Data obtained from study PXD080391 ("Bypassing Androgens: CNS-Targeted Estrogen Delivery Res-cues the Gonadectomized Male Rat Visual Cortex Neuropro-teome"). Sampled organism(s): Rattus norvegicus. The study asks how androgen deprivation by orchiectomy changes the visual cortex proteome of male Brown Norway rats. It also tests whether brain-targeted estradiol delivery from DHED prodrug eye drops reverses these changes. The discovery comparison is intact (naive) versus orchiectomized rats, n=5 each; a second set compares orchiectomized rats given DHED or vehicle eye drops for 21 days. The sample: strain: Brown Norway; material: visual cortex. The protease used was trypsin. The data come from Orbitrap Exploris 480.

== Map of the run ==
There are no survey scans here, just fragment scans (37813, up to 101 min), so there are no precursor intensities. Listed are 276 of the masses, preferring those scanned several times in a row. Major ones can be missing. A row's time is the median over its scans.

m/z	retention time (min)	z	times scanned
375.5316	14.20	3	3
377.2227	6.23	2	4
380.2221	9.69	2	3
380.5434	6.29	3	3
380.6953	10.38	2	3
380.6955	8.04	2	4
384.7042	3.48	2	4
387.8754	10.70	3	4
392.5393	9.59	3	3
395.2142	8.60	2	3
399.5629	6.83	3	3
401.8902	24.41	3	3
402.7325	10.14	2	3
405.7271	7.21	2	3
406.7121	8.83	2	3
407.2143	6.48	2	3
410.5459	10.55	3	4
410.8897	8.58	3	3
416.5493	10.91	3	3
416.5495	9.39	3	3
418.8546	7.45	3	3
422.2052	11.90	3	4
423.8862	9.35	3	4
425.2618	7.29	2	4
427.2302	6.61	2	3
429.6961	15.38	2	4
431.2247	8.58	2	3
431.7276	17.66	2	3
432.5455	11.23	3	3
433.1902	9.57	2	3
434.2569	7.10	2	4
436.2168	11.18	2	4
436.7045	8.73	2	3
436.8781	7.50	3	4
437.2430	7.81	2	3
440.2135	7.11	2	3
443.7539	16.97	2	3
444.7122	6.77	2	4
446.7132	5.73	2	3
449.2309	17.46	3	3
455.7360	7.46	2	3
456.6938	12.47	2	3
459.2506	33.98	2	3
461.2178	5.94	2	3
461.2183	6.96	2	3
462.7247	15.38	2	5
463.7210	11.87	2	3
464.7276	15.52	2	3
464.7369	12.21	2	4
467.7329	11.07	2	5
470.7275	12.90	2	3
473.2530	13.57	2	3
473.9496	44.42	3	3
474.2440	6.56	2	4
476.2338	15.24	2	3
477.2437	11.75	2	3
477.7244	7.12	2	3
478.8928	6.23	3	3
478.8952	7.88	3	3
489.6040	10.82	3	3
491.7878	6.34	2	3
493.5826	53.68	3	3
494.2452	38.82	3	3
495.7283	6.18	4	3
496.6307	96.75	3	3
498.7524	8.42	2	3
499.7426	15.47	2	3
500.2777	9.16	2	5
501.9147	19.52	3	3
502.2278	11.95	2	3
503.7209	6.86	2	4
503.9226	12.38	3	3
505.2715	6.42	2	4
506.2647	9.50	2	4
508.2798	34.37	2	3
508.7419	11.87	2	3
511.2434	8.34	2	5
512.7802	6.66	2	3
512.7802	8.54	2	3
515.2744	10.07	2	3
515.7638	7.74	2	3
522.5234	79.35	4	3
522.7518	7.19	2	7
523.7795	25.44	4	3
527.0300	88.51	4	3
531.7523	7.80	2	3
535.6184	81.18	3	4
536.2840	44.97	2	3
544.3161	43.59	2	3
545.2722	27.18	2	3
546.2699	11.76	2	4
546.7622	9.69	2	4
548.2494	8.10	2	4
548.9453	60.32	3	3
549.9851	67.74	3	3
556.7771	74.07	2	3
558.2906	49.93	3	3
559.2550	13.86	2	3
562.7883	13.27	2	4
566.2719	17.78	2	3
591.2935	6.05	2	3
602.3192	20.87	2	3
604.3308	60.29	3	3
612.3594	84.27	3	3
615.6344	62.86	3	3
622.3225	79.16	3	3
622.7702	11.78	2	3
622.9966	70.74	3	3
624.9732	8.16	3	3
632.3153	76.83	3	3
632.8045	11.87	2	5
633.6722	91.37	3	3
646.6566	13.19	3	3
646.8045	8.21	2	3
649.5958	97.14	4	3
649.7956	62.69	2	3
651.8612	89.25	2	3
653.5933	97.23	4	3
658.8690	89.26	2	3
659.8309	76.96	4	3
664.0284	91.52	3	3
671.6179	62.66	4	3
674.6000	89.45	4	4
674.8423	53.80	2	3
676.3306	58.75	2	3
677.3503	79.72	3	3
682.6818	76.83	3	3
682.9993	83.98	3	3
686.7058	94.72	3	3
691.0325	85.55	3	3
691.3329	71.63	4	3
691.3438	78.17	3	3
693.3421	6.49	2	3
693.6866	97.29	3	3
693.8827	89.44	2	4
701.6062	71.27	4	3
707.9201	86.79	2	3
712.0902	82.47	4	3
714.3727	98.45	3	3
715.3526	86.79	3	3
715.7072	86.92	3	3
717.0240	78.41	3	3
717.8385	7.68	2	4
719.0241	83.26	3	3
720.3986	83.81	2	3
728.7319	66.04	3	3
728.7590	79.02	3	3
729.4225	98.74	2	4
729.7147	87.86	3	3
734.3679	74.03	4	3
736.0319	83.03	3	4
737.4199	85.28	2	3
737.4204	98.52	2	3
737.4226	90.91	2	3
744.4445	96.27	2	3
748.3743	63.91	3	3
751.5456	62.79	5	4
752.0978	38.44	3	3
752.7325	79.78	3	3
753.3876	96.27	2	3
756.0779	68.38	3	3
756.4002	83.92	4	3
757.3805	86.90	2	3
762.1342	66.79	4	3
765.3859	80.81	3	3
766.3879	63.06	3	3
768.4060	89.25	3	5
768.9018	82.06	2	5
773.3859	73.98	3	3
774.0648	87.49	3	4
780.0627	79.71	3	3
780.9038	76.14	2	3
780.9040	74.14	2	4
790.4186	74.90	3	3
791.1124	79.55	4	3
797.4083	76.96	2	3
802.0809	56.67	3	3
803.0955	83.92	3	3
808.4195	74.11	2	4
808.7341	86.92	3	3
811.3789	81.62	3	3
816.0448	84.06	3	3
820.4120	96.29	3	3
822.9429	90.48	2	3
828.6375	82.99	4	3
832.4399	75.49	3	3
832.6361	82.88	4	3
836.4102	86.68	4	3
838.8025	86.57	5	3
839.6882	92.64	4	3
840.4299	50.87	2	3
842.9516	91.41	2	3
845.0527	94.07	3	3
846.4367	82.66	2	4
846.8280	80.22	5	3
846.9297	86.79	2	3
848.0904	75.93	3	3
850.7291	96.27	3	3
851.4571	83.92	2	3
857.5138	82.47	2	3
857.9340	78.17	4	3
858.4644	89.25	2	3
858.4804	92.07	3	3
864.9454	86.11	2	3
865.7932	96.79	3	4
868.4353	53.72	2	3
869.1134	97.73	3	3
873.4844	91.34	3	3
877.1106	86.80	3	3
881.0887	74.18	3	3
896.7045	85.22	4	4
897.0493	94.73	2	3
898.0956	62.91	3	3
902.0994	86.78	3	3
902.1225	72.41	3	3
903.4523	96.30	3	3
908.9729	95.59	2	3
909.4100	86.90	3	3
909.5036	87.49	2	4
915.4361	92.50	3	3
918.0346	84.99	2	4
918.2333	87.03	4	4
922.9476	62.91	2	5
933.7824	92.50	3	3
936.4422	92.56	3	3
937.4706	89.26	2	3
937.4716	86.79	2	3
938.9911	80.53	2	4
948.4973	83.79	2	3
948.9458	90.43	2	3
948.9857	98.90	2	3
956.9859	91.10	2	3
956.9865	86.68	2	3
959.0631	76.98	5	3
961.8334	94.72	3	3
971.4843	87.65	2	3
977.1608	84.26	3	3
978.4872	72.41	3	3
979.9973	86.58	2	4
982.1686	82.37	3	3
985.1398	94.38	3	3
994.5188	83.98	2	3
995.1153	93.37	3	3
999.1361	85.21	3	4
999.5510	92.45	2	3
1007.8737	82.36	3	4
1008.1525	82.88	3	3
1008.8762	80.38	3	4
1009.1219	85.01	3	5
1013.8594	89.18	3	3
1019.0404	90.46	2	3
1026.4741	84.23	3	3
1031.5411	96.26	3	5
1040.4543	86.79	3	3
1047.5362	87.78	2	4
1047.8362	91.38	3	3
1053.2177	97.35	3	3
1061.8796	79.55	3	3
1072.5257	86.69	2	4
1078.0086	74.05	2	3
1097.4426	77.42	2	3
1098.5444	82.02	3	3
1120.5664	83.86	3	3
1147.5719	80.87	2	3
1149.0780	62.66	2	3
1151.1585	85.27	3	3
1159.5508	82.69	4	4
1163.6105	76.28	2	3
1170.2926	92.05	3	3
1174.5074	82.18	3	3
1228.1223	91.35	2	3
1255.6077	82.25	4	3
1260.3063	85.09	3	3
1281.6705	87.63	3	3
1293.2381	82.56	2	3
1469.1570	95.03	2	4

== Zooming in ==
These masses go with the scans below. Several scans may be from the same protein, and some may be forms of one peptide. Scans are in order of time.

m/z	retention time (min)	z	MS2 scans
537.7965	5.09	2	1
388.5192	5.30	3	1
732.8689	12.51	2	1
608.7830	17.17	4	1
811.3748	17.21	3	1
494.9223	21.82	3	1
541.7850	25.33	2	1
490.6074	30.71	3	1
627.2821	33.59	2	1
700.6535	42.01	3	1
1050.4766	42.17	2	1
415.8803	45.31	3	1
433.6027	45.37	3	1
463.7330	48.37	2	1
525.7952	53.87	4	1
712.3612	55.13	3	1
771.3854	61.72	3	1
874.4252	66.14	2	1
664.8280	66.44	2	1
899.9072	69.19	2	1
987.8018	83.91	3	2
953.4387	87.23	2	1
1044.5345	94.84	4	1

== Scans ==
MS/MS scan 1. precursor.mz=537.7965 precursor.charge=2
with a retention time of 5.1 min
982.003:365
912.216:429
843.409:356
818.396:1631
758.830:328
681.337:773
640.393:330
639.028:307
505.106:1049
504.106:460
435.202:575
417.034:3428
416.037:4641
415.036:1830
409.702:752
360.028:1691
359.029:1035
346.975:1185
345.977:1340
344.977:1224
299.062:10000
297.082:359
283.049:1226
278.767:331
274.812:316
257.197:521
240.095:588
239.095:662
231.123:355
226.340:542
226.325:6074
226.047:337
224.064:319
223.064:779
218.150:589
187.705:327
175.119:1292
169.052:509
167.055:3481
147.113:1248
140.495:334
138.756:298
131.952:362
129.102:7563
Possible sequences:
- KKHFVC(cam)QK [90%]
Annotated peaks: y(1)-H2O (129.102), y(6) (818.396), y(1) (147.113), y(5) (681.337), y(6) 2+ (409.702), y(3) (435.202), b(2) (257.197), b(5) (640.393)

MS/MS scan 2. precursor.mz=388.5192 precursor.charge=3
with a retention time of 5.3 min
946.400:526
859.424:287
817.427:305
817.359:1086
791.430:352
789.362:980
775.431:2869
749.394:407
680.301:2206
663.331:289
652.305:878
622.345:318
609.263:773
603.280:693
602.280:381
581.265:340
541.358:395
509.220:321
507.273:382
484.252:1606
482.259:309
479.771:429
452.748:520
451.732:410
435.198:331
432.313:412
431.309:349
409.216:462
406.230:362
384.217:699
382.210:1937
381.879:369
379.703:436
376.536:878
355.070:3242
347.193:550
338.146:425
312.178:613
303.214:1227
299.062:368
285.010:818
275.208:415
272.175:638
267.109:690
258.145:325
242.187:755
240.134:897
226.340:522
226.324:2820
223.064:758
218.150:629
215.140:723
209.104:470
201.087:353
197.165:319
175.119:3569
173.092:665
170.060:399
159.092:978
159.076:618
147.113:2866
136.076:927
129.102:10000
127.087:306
Possible sequences:
- YRDSSAHEAK [99%]
Annotated peaks: y(1)-H2O (129.102), y(1) (147.113), b(6) (680.301), y(4) (484.252), b(7) (817.359), a(7) (789.362), immonium Y (136.076), a(6) (652.305), b(5) (609.263), y(2) (218.150), y(3) (347.193), b(8) (946.400), a(5) (581.265), b(3) (435.198), b(9) 2+ (509.220)

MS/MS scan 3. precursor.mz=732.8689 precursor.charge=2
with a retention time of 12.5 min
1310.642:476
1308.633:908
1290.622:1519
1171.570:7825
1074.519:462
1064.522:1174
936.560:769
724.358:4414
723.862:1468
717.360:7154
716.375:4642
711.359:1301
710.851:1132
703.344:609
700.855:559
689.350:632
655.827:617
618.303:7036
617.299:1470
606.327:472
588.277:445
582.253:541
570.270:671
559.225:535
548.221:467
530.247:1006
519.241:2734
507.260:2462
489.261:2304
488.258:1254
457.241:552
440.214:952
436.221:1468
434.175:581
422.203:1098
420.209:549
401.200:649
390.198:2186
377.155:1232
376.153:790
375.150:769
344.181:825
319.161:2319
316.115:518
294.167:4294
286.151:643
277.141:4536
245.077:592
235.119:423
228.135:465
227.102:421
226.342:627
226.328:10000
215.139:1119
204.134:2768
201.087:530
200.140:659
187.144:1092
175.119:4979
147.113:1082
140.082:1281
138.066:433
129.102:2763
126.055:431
Possible sequences:
- HRPTQAATSGGPER [90%]
Annotated peaks: y(12) (1171.570), y(1) (175.119), b(2)-NH3 (277.141), prec-NH3 2+ (724.358), b(2) (294.167), b(13) (1290.622), prec-H2O 2+ (723.862), b(11) (1064.522), y(2)-H2O (286.151), y(13)-NH3 2+ (655.827), y(13)-NH3 (1310.642), y(11) (1074.519)

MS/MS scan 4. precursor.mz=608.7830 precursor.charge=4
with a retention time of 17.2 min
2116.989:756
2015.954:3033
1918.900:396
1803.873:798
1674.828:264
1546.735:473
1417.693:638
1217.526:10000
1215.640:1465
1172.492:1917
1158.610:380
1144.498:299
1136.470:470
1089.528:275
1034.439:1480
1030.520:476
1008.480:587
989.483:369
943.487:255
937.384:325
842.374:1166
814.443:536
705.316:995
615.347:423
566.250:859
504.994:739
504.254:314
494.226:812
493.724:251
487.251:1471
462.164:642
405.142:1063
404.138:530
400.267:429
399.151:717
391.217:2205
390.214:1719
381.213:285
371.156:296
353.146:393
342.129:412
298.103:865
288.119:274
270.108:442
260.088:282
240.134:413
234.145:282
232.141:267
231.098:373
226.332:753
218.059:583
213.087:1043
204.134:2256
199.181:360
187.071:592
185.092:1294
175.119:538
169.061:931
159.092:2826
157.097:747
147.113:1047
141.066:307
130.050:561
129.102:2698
Possible sequences:
- EGETPDEKESGDKSEAQKPNEK [99%]
Annotated peaks: y(18) (2015.954), y(1)-H2O (129.102), y(4) (487.251), y(1) (147.113), b(2)-H2O (169.061), b(3)-H2O (298.103), y(16) (1803.873), y(19) (2116.989), b(4)-H2O (399.151), y(13) (1417.693), b(2) (187.071), y(18) 2+ (1008.480), y(7) (814.443), y(9) (1030.520), y(14) (1546.735), y(5) (615.347), internal PDE (342.129), y(17) (1918.900), y(10) (1158.610), internal SGD (260.088), a(3) (288.119), y(15) (1674.828), y(8) (943.487)

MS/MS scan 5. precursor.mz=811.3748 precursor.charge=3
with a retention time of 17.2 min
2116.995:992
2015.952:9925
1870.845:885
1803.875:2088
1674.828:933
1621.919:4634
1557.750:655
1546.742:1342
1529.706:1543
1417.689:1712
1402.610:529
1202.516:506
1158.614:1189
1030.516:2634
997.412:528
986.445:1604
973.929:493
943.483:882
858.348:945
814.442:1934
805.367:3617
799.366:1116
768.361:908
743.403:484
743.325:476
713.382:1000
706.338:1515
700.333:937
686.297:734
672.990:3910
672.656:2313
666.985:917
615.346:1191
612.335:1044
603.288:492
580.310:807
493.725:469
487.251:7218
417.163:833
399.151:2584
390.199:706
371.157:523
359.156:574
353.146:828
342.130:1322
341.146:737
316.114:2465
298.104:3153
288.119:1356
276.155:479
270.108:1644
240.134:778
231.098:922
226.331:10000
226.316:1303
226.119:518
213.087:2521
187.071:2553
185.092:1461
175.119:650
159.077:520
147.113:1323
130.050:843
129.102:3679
Same neutral mass as scan 4, at another charge and at about the same time. Shared peaks include that scan's y(9), y(10), y(13), y(14), y(15), y(16), y(18) and y(19).
Possible sequences:
- EGETPDEKESGDKSEAQKPNEK [99%]
Annotated peaks: y(18) (2015.952), y(4) (487.251), y(1)-H2O (129.102), prec-H2O 3+ (805.367), b(3)-H2O (298.104), y(9) (1030.516), b(4)-H2O (399.151), b(2) (187.071), internal PD (213.087), b(3) (316.114), y(16) (1803.875), y(7) (814.442), y(13) (1417.689), y(14)-NH3 (1529.706), y(19) 3+ (706.338), internal PD-CO (185.092), a(3) (288.119), y(14) (1546.742), y(1) (147.113), internal PDE (342.130), y(5) (615.346), y(10) (1158.614), y(19) (2116.995), y(15) (1674.828), internal ET (231.098), y(21) 3+ (768.361), y(8) (943.483), b(4) (417.163), internal PNE (341.146), internal PDEKES (686.297), y(3) (390.199), b(13) (1402.610), b(9)-H2O (997.412), a(2) (159.077), y(6) (743.403), y(2) (276.155)

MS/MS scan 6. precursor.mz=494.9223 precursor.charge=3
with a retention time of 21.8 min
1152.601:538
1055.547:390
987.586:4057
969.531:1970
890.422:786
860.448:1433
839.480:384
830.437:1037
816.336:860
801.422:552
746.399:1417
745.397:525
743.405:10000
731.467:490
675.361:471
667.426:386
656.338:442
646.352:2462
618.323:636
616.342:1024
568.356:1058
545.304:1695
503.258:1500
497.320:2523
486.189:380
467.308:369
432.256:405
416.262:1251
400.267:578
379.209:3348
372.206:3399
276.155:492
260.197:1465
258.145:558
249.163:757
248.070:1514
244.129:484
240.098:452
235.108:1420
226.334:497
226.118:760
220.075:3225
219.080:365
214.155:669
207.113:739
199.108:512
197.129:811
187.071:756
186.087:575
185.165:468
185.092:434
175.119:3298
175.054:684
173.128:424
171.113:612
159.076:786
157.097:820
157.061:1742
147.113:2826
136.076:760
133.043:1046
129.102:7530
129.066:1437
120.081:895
Possible sequences:
- DKSPSEGDVAPPKR [90%]
Annotated peaks: y(1) (175.119), y(4) (497.320), y(5) (568.356), b(8) (816.336), b(2)-H2O (226.118), y(4) 2+ (249.163), y(3) (400.267), y(11) (1152.601), b(2) (244.129), y(13)-H2O 2+ (675.361), y(10) (1055.547), y(6) (667.426), y(8) (839.480)
Probable second peptide in the scan: C(cam)SPTEAAVR, charge 2, m/z 495.74; its peaks: b(2) (248.070), y(4) (416.262), y(5) (545.304), y(6) (646.352), y(7) (743.405), y(8) (830.437)

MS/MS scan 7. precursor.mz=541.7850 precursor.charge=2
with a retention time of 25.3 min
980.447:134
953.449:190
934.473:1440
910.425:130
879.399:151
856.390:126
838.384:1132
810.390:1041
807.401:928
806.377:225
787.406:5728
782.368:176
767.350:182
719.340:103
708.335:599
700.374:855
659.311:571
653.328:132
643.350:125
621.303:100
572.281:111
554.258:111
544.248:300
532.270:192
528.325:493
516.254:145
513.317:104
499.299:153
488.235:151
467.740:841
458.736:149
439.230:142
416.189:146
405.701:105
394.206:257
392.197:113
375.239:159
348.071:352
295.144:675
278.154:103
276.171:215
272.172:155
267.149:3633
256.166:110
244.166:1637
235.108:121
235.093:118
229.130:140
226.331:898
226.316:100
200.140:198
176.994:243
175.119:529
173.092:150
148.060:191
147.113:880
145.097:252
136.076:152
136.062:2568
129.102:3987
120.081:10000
Possible sequences:
- FKVSTQNMK [99%]
Annotated peaks: immonium F (120.081), b(7)-H2O (787.406), y(1)-H2O (129.102), y(7) (807.401), y(1) (147.113), y(6) (708.335), b(7)-H2O 2+ (394.206), b(2) (276.171), b(3) (375.239), y(3) (392.197), y(2) (278.154), y(5) (621.303)
Probable second peptide in the scan: FFSGDRGAPK, charge 2, m/z 541.27; its peaks: y(2) (244.166), b(2) (295.144), y(5) (528.325), y(6) (643.350), y(7) (700.374), b(7) (767.350), b(8) (838.384), y(9) (934.473)

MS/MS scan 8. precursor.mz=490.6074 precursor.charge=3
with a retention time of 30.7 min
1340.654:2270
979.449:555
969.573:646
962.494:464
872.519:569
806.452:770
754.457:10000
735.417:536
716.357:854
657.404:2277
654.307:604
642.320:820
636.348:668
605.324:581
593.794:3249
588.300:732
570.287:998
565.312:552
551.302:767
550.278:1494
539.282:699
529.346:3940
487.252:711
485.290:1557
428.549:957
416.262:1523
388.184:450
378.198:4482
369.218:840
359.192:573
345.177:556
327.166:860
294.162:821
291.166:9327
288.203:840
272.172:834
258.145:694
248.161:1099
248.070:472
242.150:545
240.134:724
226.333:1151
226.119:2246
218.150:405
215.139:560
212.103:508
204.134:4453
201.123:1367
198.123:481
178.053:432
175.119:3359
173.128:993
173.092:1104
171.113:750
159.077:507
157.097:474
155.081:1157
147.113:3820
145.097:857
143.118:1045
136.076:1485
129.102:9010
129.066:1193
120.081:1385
Possible sequences:
- TKEAGTQPQLQIR [99%]
Annotated peaks: y(6) (754.457), y(4) (529.346), y(1) (175.119), y(5) (657.404), y(3) (416.262), b(6)-H2O (570.287), internal TQP (327.166), b(7) (716.357), y(2) (288.203), y(6)-NH3 2+ (369.218), b(6) (588.300), b(5) (487.252), b(3) (359.192)

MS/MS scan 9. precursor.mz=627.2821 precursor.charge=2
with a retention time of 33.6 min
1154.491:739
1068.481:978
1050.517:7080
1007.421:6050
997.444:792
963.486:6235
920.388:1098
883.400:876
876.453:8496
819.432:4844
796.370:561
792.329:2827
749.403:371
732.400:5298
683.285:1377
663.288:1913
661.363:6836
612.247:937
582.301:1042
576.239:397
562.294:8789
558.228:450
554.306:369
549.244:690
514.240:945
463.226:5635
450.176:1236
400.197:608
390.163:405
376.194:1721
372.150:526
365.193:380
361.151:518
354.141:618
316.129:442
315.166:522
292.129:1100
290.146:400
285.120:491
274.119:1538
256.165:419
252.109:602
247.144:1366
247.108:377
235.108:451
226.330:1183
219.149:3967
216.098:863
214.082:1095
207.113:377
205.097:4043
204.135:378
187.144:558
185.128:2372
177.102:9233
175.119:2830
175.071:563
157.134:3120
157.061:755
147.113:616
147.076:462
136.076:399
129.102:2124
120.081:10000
Possible sequences:
- VFSQENVC(cam)DR [99%]
Annotated peaks: immonium F (120.081), y(8) (1007.421), a(2) (219.149), y(1) (175.119), y(6) (792.329), y(5) (663.288), b(2) (247.144), y(3) (450.176), y(7) (920.388), y(9) (1154.491), y(4) (549.244), internal QEN-H2O (354.141), internal QEN (372.150), y(2) (290.146)

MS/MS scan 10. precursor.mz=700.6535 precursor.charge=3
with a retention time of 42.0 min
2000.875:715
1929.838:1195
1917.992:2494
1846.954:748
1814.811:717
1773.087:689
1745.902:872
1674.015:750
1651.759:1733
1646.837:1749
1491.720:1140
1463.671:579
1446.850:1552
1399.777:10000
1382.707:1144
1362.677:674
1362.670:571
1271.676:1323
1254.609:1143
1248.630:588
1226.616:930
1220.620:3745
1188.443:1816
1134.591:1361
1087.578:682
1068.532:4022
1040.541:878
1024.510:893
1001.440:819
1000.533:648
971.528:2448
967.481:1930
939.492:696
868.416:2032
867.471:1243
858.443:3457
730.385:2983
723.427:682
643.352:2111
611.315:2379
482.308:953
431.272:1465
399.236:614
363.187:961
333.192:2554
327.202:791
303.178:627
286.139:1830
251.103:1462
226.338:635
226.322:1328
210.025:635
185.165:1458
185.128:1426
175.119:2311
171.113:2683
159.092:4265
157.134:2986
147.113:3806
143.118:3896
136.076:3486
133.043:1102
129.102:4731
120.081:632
Possible sequences:
- VADYC(cam)ENNYIQSPDKQR [99%]
Annotated peaks: a(2) (143.118), immonium Y (136.076), y(7) (858.443), y(6) (730.385), b(2) (171.113), y(8) (971.528), y(1) (175.119), y(5) (643.352), b(3) (286.139), y(13) (1651.759), y(3) (431.272), y(9) (1134.591), y(15) (1929.838), y(12) (1491.720), immonium C(cam) (133.043), y(14) (1814.811), y(16) (2000.875), y(11) (1362.677), y(2) (303.178), y(10) (1248.630)
Probable second peptide in the scan: ELRPNEEVTWK, charge 2, m/z 700.86; its peaks: y(1) (147.113), y(2) (333.192), b(3) (399.236), b(7) (868.416), b(8) (967.481), b(9) (1068.532), b(10) (1254.609), y(10) (1271.676)

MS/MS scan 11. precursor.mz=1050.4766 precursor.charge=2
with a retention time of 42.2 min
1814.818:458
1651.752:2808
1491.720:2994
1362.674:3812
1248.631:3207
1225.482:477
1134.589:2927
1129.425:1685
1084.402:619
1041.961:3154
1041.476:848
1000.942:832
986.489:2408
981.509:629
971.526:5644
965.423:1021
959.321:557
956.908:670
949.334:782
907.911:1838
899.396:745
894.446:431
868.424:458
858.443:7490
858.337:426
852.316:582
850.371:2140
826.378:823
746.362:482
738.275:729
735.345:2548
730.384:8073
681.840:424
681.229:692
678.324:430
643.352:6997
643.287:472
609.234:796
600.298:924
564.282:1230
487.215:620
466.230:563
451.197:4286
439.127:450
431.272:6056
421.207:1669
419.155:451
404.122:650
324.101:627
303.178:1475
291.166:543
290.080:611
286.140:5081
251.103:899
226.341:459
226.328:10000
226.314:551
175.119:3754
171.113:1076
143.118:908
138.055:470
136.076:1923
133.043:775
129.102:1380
The same neutral mass as scan 10, at another charge and at about the same time. Shared peaks include scan 10's y(7), y(8), y(9), y(10), y(11), y(12), y(13) and y(14).
Possible sequences:
- VADYC(cam)ENNYIQSPDKQR [99%]
Annotated peaks: y(6) (730.384), y(7) (858.443), y(5) (643.352), y(3) (431.272), y(8) (971.526), b(3) (286.140), y(11) (1362.674), y(1) (175.119), y(10) (1248.631), prec-NH3 2+ (1041.961), y(12) (1491.720), y(9) (1134.589), y(13) (1651.752), immonium Y (136.076), y(14) 2+ (907.911), b(9) (1129.425), y(2) (303.178), b(2) (171.113), y(15) 2+ (965.423), a(2) (143.118), prec-H2O 2+ (1041.476), y(16) 2+ (1000.942), y(13) 2+ (826.378), b(5) (609.234), b(8)-NH3 (949.334), immonium C(cam) (133.043), b(15) 2+ (899.396), b(6) (738.275), y(15)-NH3 2+ (956.908), internal C(cam)EN (404.122), internal YC(cam) (324.101), internal C(cam)E (290.080), b(7) (852.316), y(12) 2+ (746.362), b(10)-NH3 (1225.482), y(14) (1814.818), internal DYC(cam) (439.127), y(11) 2+ (681.840)

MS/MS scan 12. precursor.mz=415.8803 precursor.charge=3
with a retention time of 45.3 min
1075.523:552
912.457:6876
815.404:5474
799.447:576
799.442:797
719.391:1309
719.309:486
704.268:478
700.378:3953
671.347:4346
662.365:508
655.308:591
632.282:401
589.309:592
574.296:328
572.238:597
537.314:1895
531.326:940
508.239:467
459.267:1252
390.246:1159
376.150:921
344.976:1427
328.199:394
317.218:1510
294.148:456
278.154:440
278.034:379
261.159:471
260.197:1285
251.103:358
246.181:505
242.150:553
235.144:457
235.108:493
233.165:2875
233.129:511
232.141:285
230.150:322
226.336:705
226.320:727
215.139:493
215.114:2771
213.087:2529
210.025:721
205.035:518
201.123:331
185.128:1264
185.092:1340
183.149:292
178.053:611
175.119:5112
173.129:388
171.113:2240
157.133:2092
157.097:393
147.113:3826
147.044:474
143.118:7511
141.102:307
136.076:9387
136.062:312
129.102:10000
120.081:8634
Possible sequences:
- AVYPDYFSKR [99%]
Annotated peaks: immonium Y (136.076), immonium F (120.081), a(2) (143.118), y(7) (912.457), y(6) (815.404), y(1) (175.119), y(5) (700.378), internal PD (213.087), b(2) (171.113), y(4) (537.314), internal PD-CO (185.092), y(3) (390.246), internal YPD (376.150), y(8) (1075.523), internal FS (235.108)

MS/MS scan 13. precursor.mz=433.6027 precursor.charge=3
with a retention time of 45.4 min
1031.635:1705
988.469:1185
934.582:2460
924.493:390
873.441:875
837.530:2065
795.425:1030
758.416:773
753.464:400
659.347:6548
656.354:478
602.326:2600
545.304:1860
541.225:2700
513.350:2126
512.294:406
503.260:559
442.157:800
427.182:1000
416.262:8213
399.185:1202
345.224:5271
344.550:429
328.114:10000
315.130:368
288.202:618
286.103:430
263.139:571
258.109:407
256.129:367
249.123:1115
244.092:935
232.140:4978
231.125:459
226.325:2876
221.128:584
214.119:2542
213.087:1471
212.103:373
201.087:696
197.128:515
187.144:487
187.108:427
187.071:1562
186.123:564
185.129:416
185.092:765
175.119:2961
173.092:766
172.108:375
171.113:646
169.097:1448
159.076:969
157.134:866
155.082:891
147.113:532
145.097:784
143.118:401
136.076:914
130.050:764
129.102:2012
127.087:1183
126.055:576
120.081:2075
Possible sequences:
- LGPPPPGGLPIKR [90%]
Annotated peaks: y(1) (175.119), y(9) (934.582), y(4) (513.350), y(8) (837.530), y(10) (1031.635), b(2) (171.113), y(10) 3+ (344.550), a(2) (143.118)
Probable second peptide in the scan: VNPDDVGGEALGR, charge 3, m/z 433.55; its peaks: b(2) (214.119), y(2) (232.140), y(3) (345.224), y(4) (416.262), b(5) (541.225), y(5) (545.304), y(6) (602.326), y(7) (659.347), y(8) (758.416), y(9) (873.441), y(10) (988.469)

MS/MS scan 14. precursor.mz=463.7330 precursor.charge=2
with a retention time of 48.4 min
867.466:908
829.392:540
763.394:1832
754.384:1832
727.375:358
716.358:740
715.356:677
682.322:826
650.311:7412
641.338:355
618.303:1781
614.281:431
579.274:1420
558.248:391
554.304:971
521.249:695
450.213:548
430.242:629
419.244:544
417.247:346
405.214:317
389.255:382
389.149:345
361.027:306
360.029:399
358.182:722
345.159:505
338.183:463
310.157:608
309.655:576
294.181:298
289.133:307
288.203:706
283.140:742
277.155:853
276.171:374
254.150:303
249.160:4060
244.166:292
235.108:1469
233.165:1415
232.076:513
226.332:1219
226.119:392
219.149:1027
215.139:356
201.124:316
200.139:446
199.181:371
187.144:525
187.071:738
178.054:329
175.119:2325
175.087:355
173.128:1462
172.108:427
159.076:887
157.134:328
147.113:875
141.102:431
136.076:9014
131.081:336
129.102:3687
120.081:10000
Possible sequences:
- YLAC(cam)LMR [99%]
Annotated peaks: immonium Y (136.076), y(5) (650.311), a(2) (249.160), y(1) (175.119), y(6) (763.394), y(4) (579.274), b(2) (277.155), y(3) (419.244), internal LAC(cam) (345.159), y(2)-NH3 (289.133)
Probable second peptide in the scan: FKLPGQPPASMGR, charge 3, m/z 462.58; its peaks: b(2) (276.171), b(3) (389.255), y(4) (450.213), y(5) (521.249), y(6) (618.303), y(7) (715.356)

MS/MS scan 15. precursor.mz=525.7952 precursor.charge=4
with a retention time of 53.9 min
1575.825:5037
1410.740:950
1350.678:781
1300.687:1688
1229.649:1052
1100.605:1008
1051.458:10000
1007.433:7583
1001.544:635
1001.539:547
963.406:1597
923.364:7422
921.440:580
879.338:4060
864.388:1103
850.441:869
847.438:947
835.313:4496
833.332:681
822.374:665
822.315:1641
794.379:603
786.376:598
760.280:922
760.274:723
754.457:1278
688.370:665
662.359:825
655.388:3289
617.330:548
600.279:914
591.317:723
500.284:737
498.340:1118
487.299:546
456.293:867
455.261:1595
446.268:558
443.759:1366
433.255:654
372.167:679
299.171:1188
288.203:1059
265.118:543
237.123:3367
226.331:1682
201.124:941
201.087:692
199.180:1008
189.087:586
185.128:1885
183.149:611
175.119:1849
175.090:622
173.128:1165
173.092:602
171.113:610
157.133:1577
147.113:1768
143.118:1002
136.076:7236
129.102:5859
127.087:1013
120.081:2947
Possible sequences:
- GGLALLPKDEQSHVGAAPALR [90%]
Annotated peaks: y(15) (1575.825), y(7) (655.388), y(1) (175.119), y(8) (754.457), b(4) (299.171), y(2) (288.203), y(4) (456.293), y(13) (1350.678)

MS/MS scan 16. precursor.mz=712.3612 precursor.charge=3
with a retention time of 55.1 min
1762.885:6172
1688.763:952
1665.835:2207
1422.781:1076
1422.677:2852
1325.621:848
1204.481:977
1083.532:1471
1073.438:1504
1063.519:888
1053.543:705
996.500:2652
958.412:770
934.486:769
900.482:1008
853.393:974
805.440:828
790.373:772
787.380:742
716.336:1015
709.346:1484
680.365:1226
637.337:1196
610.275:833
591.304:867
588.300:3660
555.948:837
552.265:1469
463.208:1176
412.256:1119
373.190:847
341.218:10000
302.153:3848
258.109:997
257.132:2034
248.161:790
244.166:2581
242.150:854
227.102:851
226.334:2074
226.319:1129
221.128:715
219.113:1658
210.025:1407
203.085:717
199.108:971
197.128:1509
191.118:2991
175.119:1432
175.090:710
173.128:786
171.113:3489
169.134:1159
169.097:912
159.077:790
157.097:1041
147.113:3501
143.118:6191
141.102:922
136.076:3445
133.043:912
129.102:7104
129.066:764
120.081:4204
Possible sequences:
- GIMAPPEIDKSPSEGDVAPPK [99%]
Annotated peaks: y(3) (341.218), y(1)-H2O (129.102), a(2) (143.118), y(17) (1762.885), b(3) (302.153), y(1) (147.113), b(2) (171.113), y(10) (996.500), y(2) (244.166), y(16) (1665.835), y(11) (1083.532), internal PPEID (552.265), internal PPEIDK (680.365), y(4) (412.256), b(4) (373.190)

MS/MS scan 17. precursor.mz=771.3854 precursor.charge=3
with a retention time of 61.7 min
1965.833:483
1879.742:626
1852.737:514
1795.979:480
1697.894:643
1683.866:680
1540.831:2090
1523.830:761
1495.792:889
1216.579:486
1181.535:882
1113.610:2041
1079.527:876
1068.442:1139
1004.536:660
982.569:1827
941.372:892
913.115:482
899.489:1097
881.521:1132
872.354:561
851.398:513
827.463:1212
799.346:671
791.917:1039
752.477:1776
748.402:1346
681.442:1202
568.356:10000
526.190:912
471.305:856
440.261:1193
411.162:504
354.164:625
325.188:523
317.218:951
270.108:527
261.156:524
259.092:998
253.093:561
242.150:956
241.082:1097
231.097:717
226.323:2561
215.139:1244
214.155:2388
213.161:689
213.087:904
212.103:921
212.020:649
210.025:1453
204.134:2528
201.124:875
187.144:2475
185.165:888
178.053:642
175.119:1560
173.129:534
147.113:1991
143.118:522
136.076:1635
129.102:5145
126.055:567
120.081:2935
Possible sequences:
- QLEEETSPDGIMTEALPPARK [99%]
Annotated peaks: y(5) (568.356), y(1)-H2O (129.102), a(2) (214.155), y(10) (1113.610), y(1) (147.113), y(9) (982.569), y(7) (752.477), y(14) 2+ (748.402), y(6) (681.442), b(10)-H2O (1068.442), y(8) (881.521), y(15) 2+ (791.917), b(2) (242.150), y(14) (1495.792), b(11)-H2O (1181.535), y(4) (471.305), y(16) (1683.866), b(7)-H2O (799.346), b(3)-NH3 (354.164), internal PDG (270.108)
Probable second peptide in the scan: SGEHDFGAAFDGDGDRNMILGK, charge 3, m/z 770.35; its peaks: y(2) (204.134), y(3) (317.218), b(4) (411.162), b(5) (526.190), b(9) (872.354), b(18) (1879.742)

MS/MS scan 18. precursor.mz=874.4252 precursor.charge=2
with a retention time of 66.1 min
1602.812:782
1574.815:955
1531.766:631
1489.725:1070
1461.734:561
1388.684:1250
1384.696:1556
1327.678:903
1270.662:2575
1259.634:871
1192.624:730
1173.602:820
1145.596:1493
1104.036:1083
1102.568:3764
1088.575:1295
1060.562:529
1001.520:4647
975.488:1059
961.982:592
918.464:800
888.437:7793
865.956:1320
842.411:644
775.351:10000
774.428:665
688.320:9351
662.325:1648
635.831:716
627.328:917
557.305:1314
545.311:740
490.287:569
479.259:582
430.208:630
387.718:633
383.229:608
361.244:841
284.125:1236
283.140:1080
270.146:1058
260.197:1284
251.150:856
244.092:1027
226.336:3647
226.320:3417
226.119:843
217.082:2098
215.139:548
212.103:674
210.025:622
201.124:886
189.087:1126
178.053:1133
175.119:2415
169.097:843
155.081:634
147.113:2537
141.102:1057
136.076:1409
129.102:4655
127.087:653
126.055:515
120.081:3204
Possible sequences:
- SEFGGPATLLSPGGAC(cam)AR [99%]
Annotated peaks: y(8) (775.351), y(7) (688.320), y(9) (888.437), y(10) (1001.520), y(11) (1102.568), immonium F (120.081), y(13) (1270.662), y(1) (175.119), b(2) (217.082), y(15) (1384.696), a(2) (189.087), internal GGPA (283.140), internal PAT (270.146), internal PA-CO (141.102), y(14) (1327.678), internal LS (201.124), internal PA (169.097), internal GPA (226.119), y(12) (1173.602), y(13) 2+ (635.831), internal GGP (212.103), internal GP-CO (127.087), b(9)-H2O (842.411), internal GP (155.081), y(16) (1531.766), internal PATL (383.229), internal TL (215.139)

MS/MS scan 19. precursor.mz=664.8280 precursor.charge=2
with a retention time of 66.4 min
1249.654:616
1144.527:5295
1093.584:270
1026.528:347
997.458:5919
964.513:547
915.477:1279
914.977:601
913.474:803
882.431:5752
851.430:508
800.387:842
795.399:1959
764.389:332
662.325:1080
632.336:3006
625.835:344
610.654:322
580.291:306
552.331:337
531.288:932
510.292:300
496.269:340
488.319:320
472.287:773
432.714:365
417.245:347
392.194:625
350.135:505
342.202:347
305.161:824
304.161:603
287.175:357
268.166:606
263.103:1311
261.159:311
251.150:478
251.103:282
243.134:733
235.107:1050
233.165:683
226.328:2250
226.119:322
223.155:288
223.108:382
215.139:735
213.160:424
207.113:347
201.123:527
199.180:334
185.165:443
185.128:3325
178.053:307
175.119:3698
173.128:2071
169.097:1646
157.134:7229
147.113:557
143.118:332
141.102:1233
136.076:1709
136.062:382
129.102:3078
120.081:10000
Possible sequences:
- ALFDSYTNLER [99%]
Annotated peaks: immonium F (120.081), a(2) (157.134), y(8) (997.458), y(7) (882.431), y(9) (1144.527), y(1) (175.119), b(2) (185.128), y(5) (632.336), y(6) (795.399), immonium Y (136.076), internal FD (263.103), internal FD-CO (235.107), y(4) (531.288), internal LE-CO (215.139), internal LE (243.134), internal LF-CO (233.165), y(2) (304.161), internal FDS (350.135), internal SY-CO (223.108), y(7)-H2O 2+ (432.714), y(3) (417.245), internal LF (261.159), internal SY (251.103)

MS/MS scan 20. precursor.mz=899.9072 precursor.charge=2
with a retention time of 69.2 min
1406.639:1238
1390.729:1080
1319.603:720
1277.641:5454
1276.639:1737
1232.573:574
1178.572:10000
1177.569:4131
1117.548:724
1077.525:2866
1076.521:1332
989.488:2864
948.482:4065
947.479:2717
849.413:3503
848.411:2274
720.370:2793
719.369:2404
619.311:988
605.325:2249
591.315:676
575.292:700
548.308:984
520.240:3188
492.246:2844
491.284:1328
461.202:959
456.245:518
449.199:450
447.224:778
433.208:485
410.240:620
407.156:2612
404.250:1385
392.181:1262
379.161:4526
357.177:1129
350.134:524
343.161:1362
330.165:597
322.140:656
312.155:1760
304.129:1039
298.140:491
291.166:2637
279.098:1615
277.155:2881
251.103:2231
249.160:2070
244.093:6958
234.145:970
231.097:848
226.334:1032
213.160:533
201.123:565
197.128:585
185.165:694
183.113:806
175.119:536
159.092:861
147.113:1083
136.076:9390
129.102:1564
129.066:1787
Possible sequences:
- ASYASSDQPSWMELAR [99%]
Annotated peaks: immonium Y (136.076), y(8) (989.488), y(12) (1406.639), b(3)-H2O (304.129), immonium W (159.092), y(9) (1117.548), y(11) (1319.603), b(3) (322.140), y(10) (1232.573), y(1) (175.119)
Probable second peptide in the scan: GADYLVTEVENGGSLGSK, charge 2, m/z 898.44; its peaks: b(2) (129.066), y(1) (147.113), y(2) (234.145), b(3) (244.093), y(3) (291.166), y(4) (404.250), b(4) (407.156), y(5) (491.284), b(5) (520.240), y(6) (548.308), y(7) (605.325), b(6) (619.311), y(8) (719.369), y(9) (848.411), y(10) (947.479), y(11) (1076.521), y(12) (1177.569), y(13) (1276.639)

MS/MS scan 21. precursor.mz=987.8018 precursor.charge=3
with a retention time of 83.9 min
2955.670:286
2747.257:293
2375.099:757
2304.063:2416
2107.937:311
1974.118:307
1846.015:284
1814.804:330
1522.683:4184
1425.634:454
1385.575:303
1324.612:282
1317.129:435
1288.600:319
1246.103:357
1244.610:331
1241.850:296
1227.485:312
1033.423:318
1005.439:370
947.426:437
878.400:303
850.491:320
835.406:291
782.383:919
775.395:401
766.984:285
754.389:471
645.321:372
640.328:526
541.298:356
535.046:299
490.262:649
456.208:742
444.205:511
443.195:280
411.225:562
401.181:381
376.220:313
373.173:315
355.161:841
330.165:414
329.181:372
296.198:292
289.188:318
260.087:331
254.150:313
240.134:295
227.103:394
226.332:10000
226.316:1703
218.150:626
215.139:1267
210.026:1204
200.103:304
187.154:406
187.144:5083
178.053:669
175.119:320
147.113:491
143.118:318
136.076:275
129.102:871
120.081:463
Possible sequences:
- TLDGSLAPVVDFSHPPEFSSC(cam)LDNSAAK [99%]
Annotated peaks: a(2) (187.144), y(14) (1522.683), y(21) (2304.063), b(2) (215.139), y(1)-H2O (129.102), y(22) (2375.099), b(5)-H2O (456.208), y(5) (490.262), y(2) (218.150), internal PVVD (411.225), b(7)-H2O (640.328), y(1) (147.113), immonium F (120.081), y(13) (1425.634), y(17) 2+ (947.426), b(3) (330.165), internal PE (227.103), internal GSLA (329.181), internal PVVDFS (645.321), internal DGS (260.087), y(3) (289.188), internal LDGS (373.173), y(4) (376.220), y(19) (2107.937), y(8) (878.400), y(26) (2747.257), internal PVV (296.198)

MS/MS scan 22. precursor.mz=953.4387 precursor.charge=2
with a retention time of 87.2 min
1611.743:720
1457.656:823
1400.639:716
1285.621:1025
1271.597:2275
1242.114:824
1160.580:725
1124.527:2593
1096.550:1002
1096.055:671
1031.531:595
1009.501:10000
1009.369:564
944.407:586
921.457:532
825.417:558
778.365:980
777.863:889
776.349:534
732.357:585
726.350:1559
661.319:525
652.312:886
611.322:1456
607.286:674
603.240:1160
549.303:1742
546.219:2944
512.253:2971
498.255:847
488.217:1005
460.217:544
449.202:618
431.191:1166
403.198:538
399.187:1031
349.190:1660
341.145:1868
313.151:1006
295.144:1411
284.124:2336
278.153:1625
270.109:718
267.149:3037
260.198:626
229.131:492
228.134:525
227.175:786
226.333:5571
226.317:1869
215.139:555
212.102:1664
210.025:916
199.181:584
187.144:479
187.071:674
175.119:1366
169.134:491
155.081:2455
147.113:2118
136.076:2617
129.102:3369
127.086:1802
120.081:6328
Possible sequences:
- FFGPGEFDPSVDVYAMK [99%]
Annotated peaks: y(9) (1009.501), immonium F (120.081), y(1)-H2O (129.102), a(2) (267.149), y(4) (512.253), internal PGEFD (546.219), immonium Y (136.076), y(10) (1124.527), internal GP (155.081), internal PGE (284.124), y(11) (1271.597), y(1) (147.113), internal GPGE (341.145), internal GP-CO (127.086), internal GPG (212.102), y(3) (349.190), y(2) (278.153), y(6) (726.350), y(5) (611.322), b(2) (295.144), internal PGEF (431.191), internal DPSV (399.187), y(14) 2+ iso1 (778.365), y(14) 2+ (777.863), internal PSVDV (498.255), y(13) (1457.656), y(15) (1611.743), y(12) (1400.639), internal GE (187.071), internal DVYA (449.202), y(7) (825.417), internal PSVDVY (661.319)

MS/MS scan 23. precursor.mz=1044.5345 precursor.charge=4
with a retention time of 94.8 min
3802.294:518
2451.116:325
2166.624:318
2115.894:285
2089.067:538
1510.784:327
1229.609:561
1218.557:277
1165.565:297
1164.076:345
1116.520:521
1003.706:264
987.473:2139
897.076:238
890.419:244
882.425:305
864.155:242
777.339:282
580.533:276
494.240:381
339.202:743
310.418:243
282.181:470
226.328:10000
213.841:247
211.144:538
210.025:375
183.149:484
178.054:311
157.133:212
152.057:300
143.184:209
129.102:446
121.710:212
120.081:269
Possible sequences:
- ENKVPEELQDKEFAAVLQEEPLQPLALEPLTEDEQR [60%]
- something else [40%]
Annotated peaks: y(8) (987.473), internal PLQ (339.202), y(10) (1229.609), y(18)-H2O (2089.067), y(9) (1116.520), internal PLA (282.181), y(8) 2+ (494.240), b(20) 2+ (1164.076), y(13) (1510.784), y(6) (777.339), immonium F (120.081), y(7) (890.419)

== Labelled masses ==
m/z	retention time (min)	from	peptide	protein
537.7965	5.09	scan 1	KKHFVC(cam)QK	Pip4k2b
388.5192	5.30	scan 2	YRDSSAHEAK	Cracdl
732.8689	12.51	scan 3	HRPTQAATSGGPER	Cracdl
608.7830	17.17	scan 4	EGETPDEKESGDKSEAQKPNEK	Hyou1
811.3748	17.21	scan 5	EGETPDEKESGDKSEAQKPNEK	Hyou1
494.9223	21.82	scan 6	DKSPSEGDVAPPKR	Cracdl
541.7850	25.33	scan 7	FKVSTQNMK	Abi2
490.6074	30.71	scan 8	TKEAGTQPQLQIR	Hyou1
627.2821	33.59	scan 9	VFSQENVC(cam)DR	Cracdl
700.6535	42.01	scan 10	VADYC(cam)ENNYIQSPDKQR	Abi2
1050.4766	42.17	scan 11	VADYC(cam)ENNYIQSPDKQR	Abi2
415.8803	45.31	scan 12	AVYPDYFSKR	Ndufb9
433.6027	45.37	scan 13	LGPPPPGGLPIKR	Cracdl
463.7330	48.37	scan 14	YLAC(cam)LMR	Ndufb9
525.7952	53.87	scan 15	GGLALLPKDEQSHVGAAPALR	Cracdl
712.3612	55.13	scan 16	GIMAPPEIDKSPSEGDVAPPK	Cracdl
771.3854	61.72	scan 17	QLEEETSPDGIMTEALPPARK	Ndufb9
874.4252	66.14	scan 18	SEFGGPATLLSPGGAC(cam)AR	Cracdl
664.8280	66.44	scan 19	ALFDSYTNLER	Abi2
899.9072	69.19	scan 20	ASYASSDQPSWMELAR	Cracdl
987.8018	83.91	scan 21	TLDGSLAPVVDFSHPPEFSSC(cam)LDNSAAK	Cracdl
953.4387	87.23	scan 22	FFGPGEFDPSVDVYAMK	Pip4k2b
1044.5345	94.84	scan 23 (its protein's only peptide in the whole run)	ENKVPEELQDKEFAAVLQEEPLQPLALEPLTEDEQR (uncertain)	Gigyf1, if the peptide is right (rests on one peptide)

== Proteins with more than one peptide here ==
- Scans 1 and 22: 2 peptides of Phosphatidylinositol 5-phosphate 4-kinase type-2 beta (Pip4k2b, O88377). These scans cover residues 25-32 and 336-352 of its 416 residues.
- Scans 2, 3, 6, 9, 13, 15, 16, 18, 20 and 21: 10 peptides of CRACD like (Cracdl, A0A8I6AQQ3). These scans cover residues 138-147, 161-173, 229-256, 322-339, 511-524, 608-628, 738-751, 887-896, 910-930 and 1131-1146 of its 1160 residues.
- Scans 4, 5 and 8: 2 peptides of Hypoxia up-regulated protein 1 (Hyou1, Q63617). These scans cover residues 250-262 and 648-669 of its 999 residues.
- Scans 7, 10, 11 and 19: 3 peptides of Abl-interactor 2 (Abi2, A0ABK0L5F0). These scans cover residues 18-45 and 159-167 of its 512 residues.
- Scans 12, 14 and 17: 3 peptides of NADH dehydrogenase [ubiquinone] 1 beta subcomplex subunit 9 (Ndufb9, B5DER0). These scans cover residues 39-45, 113-122 and 139-159 of its 179 residues.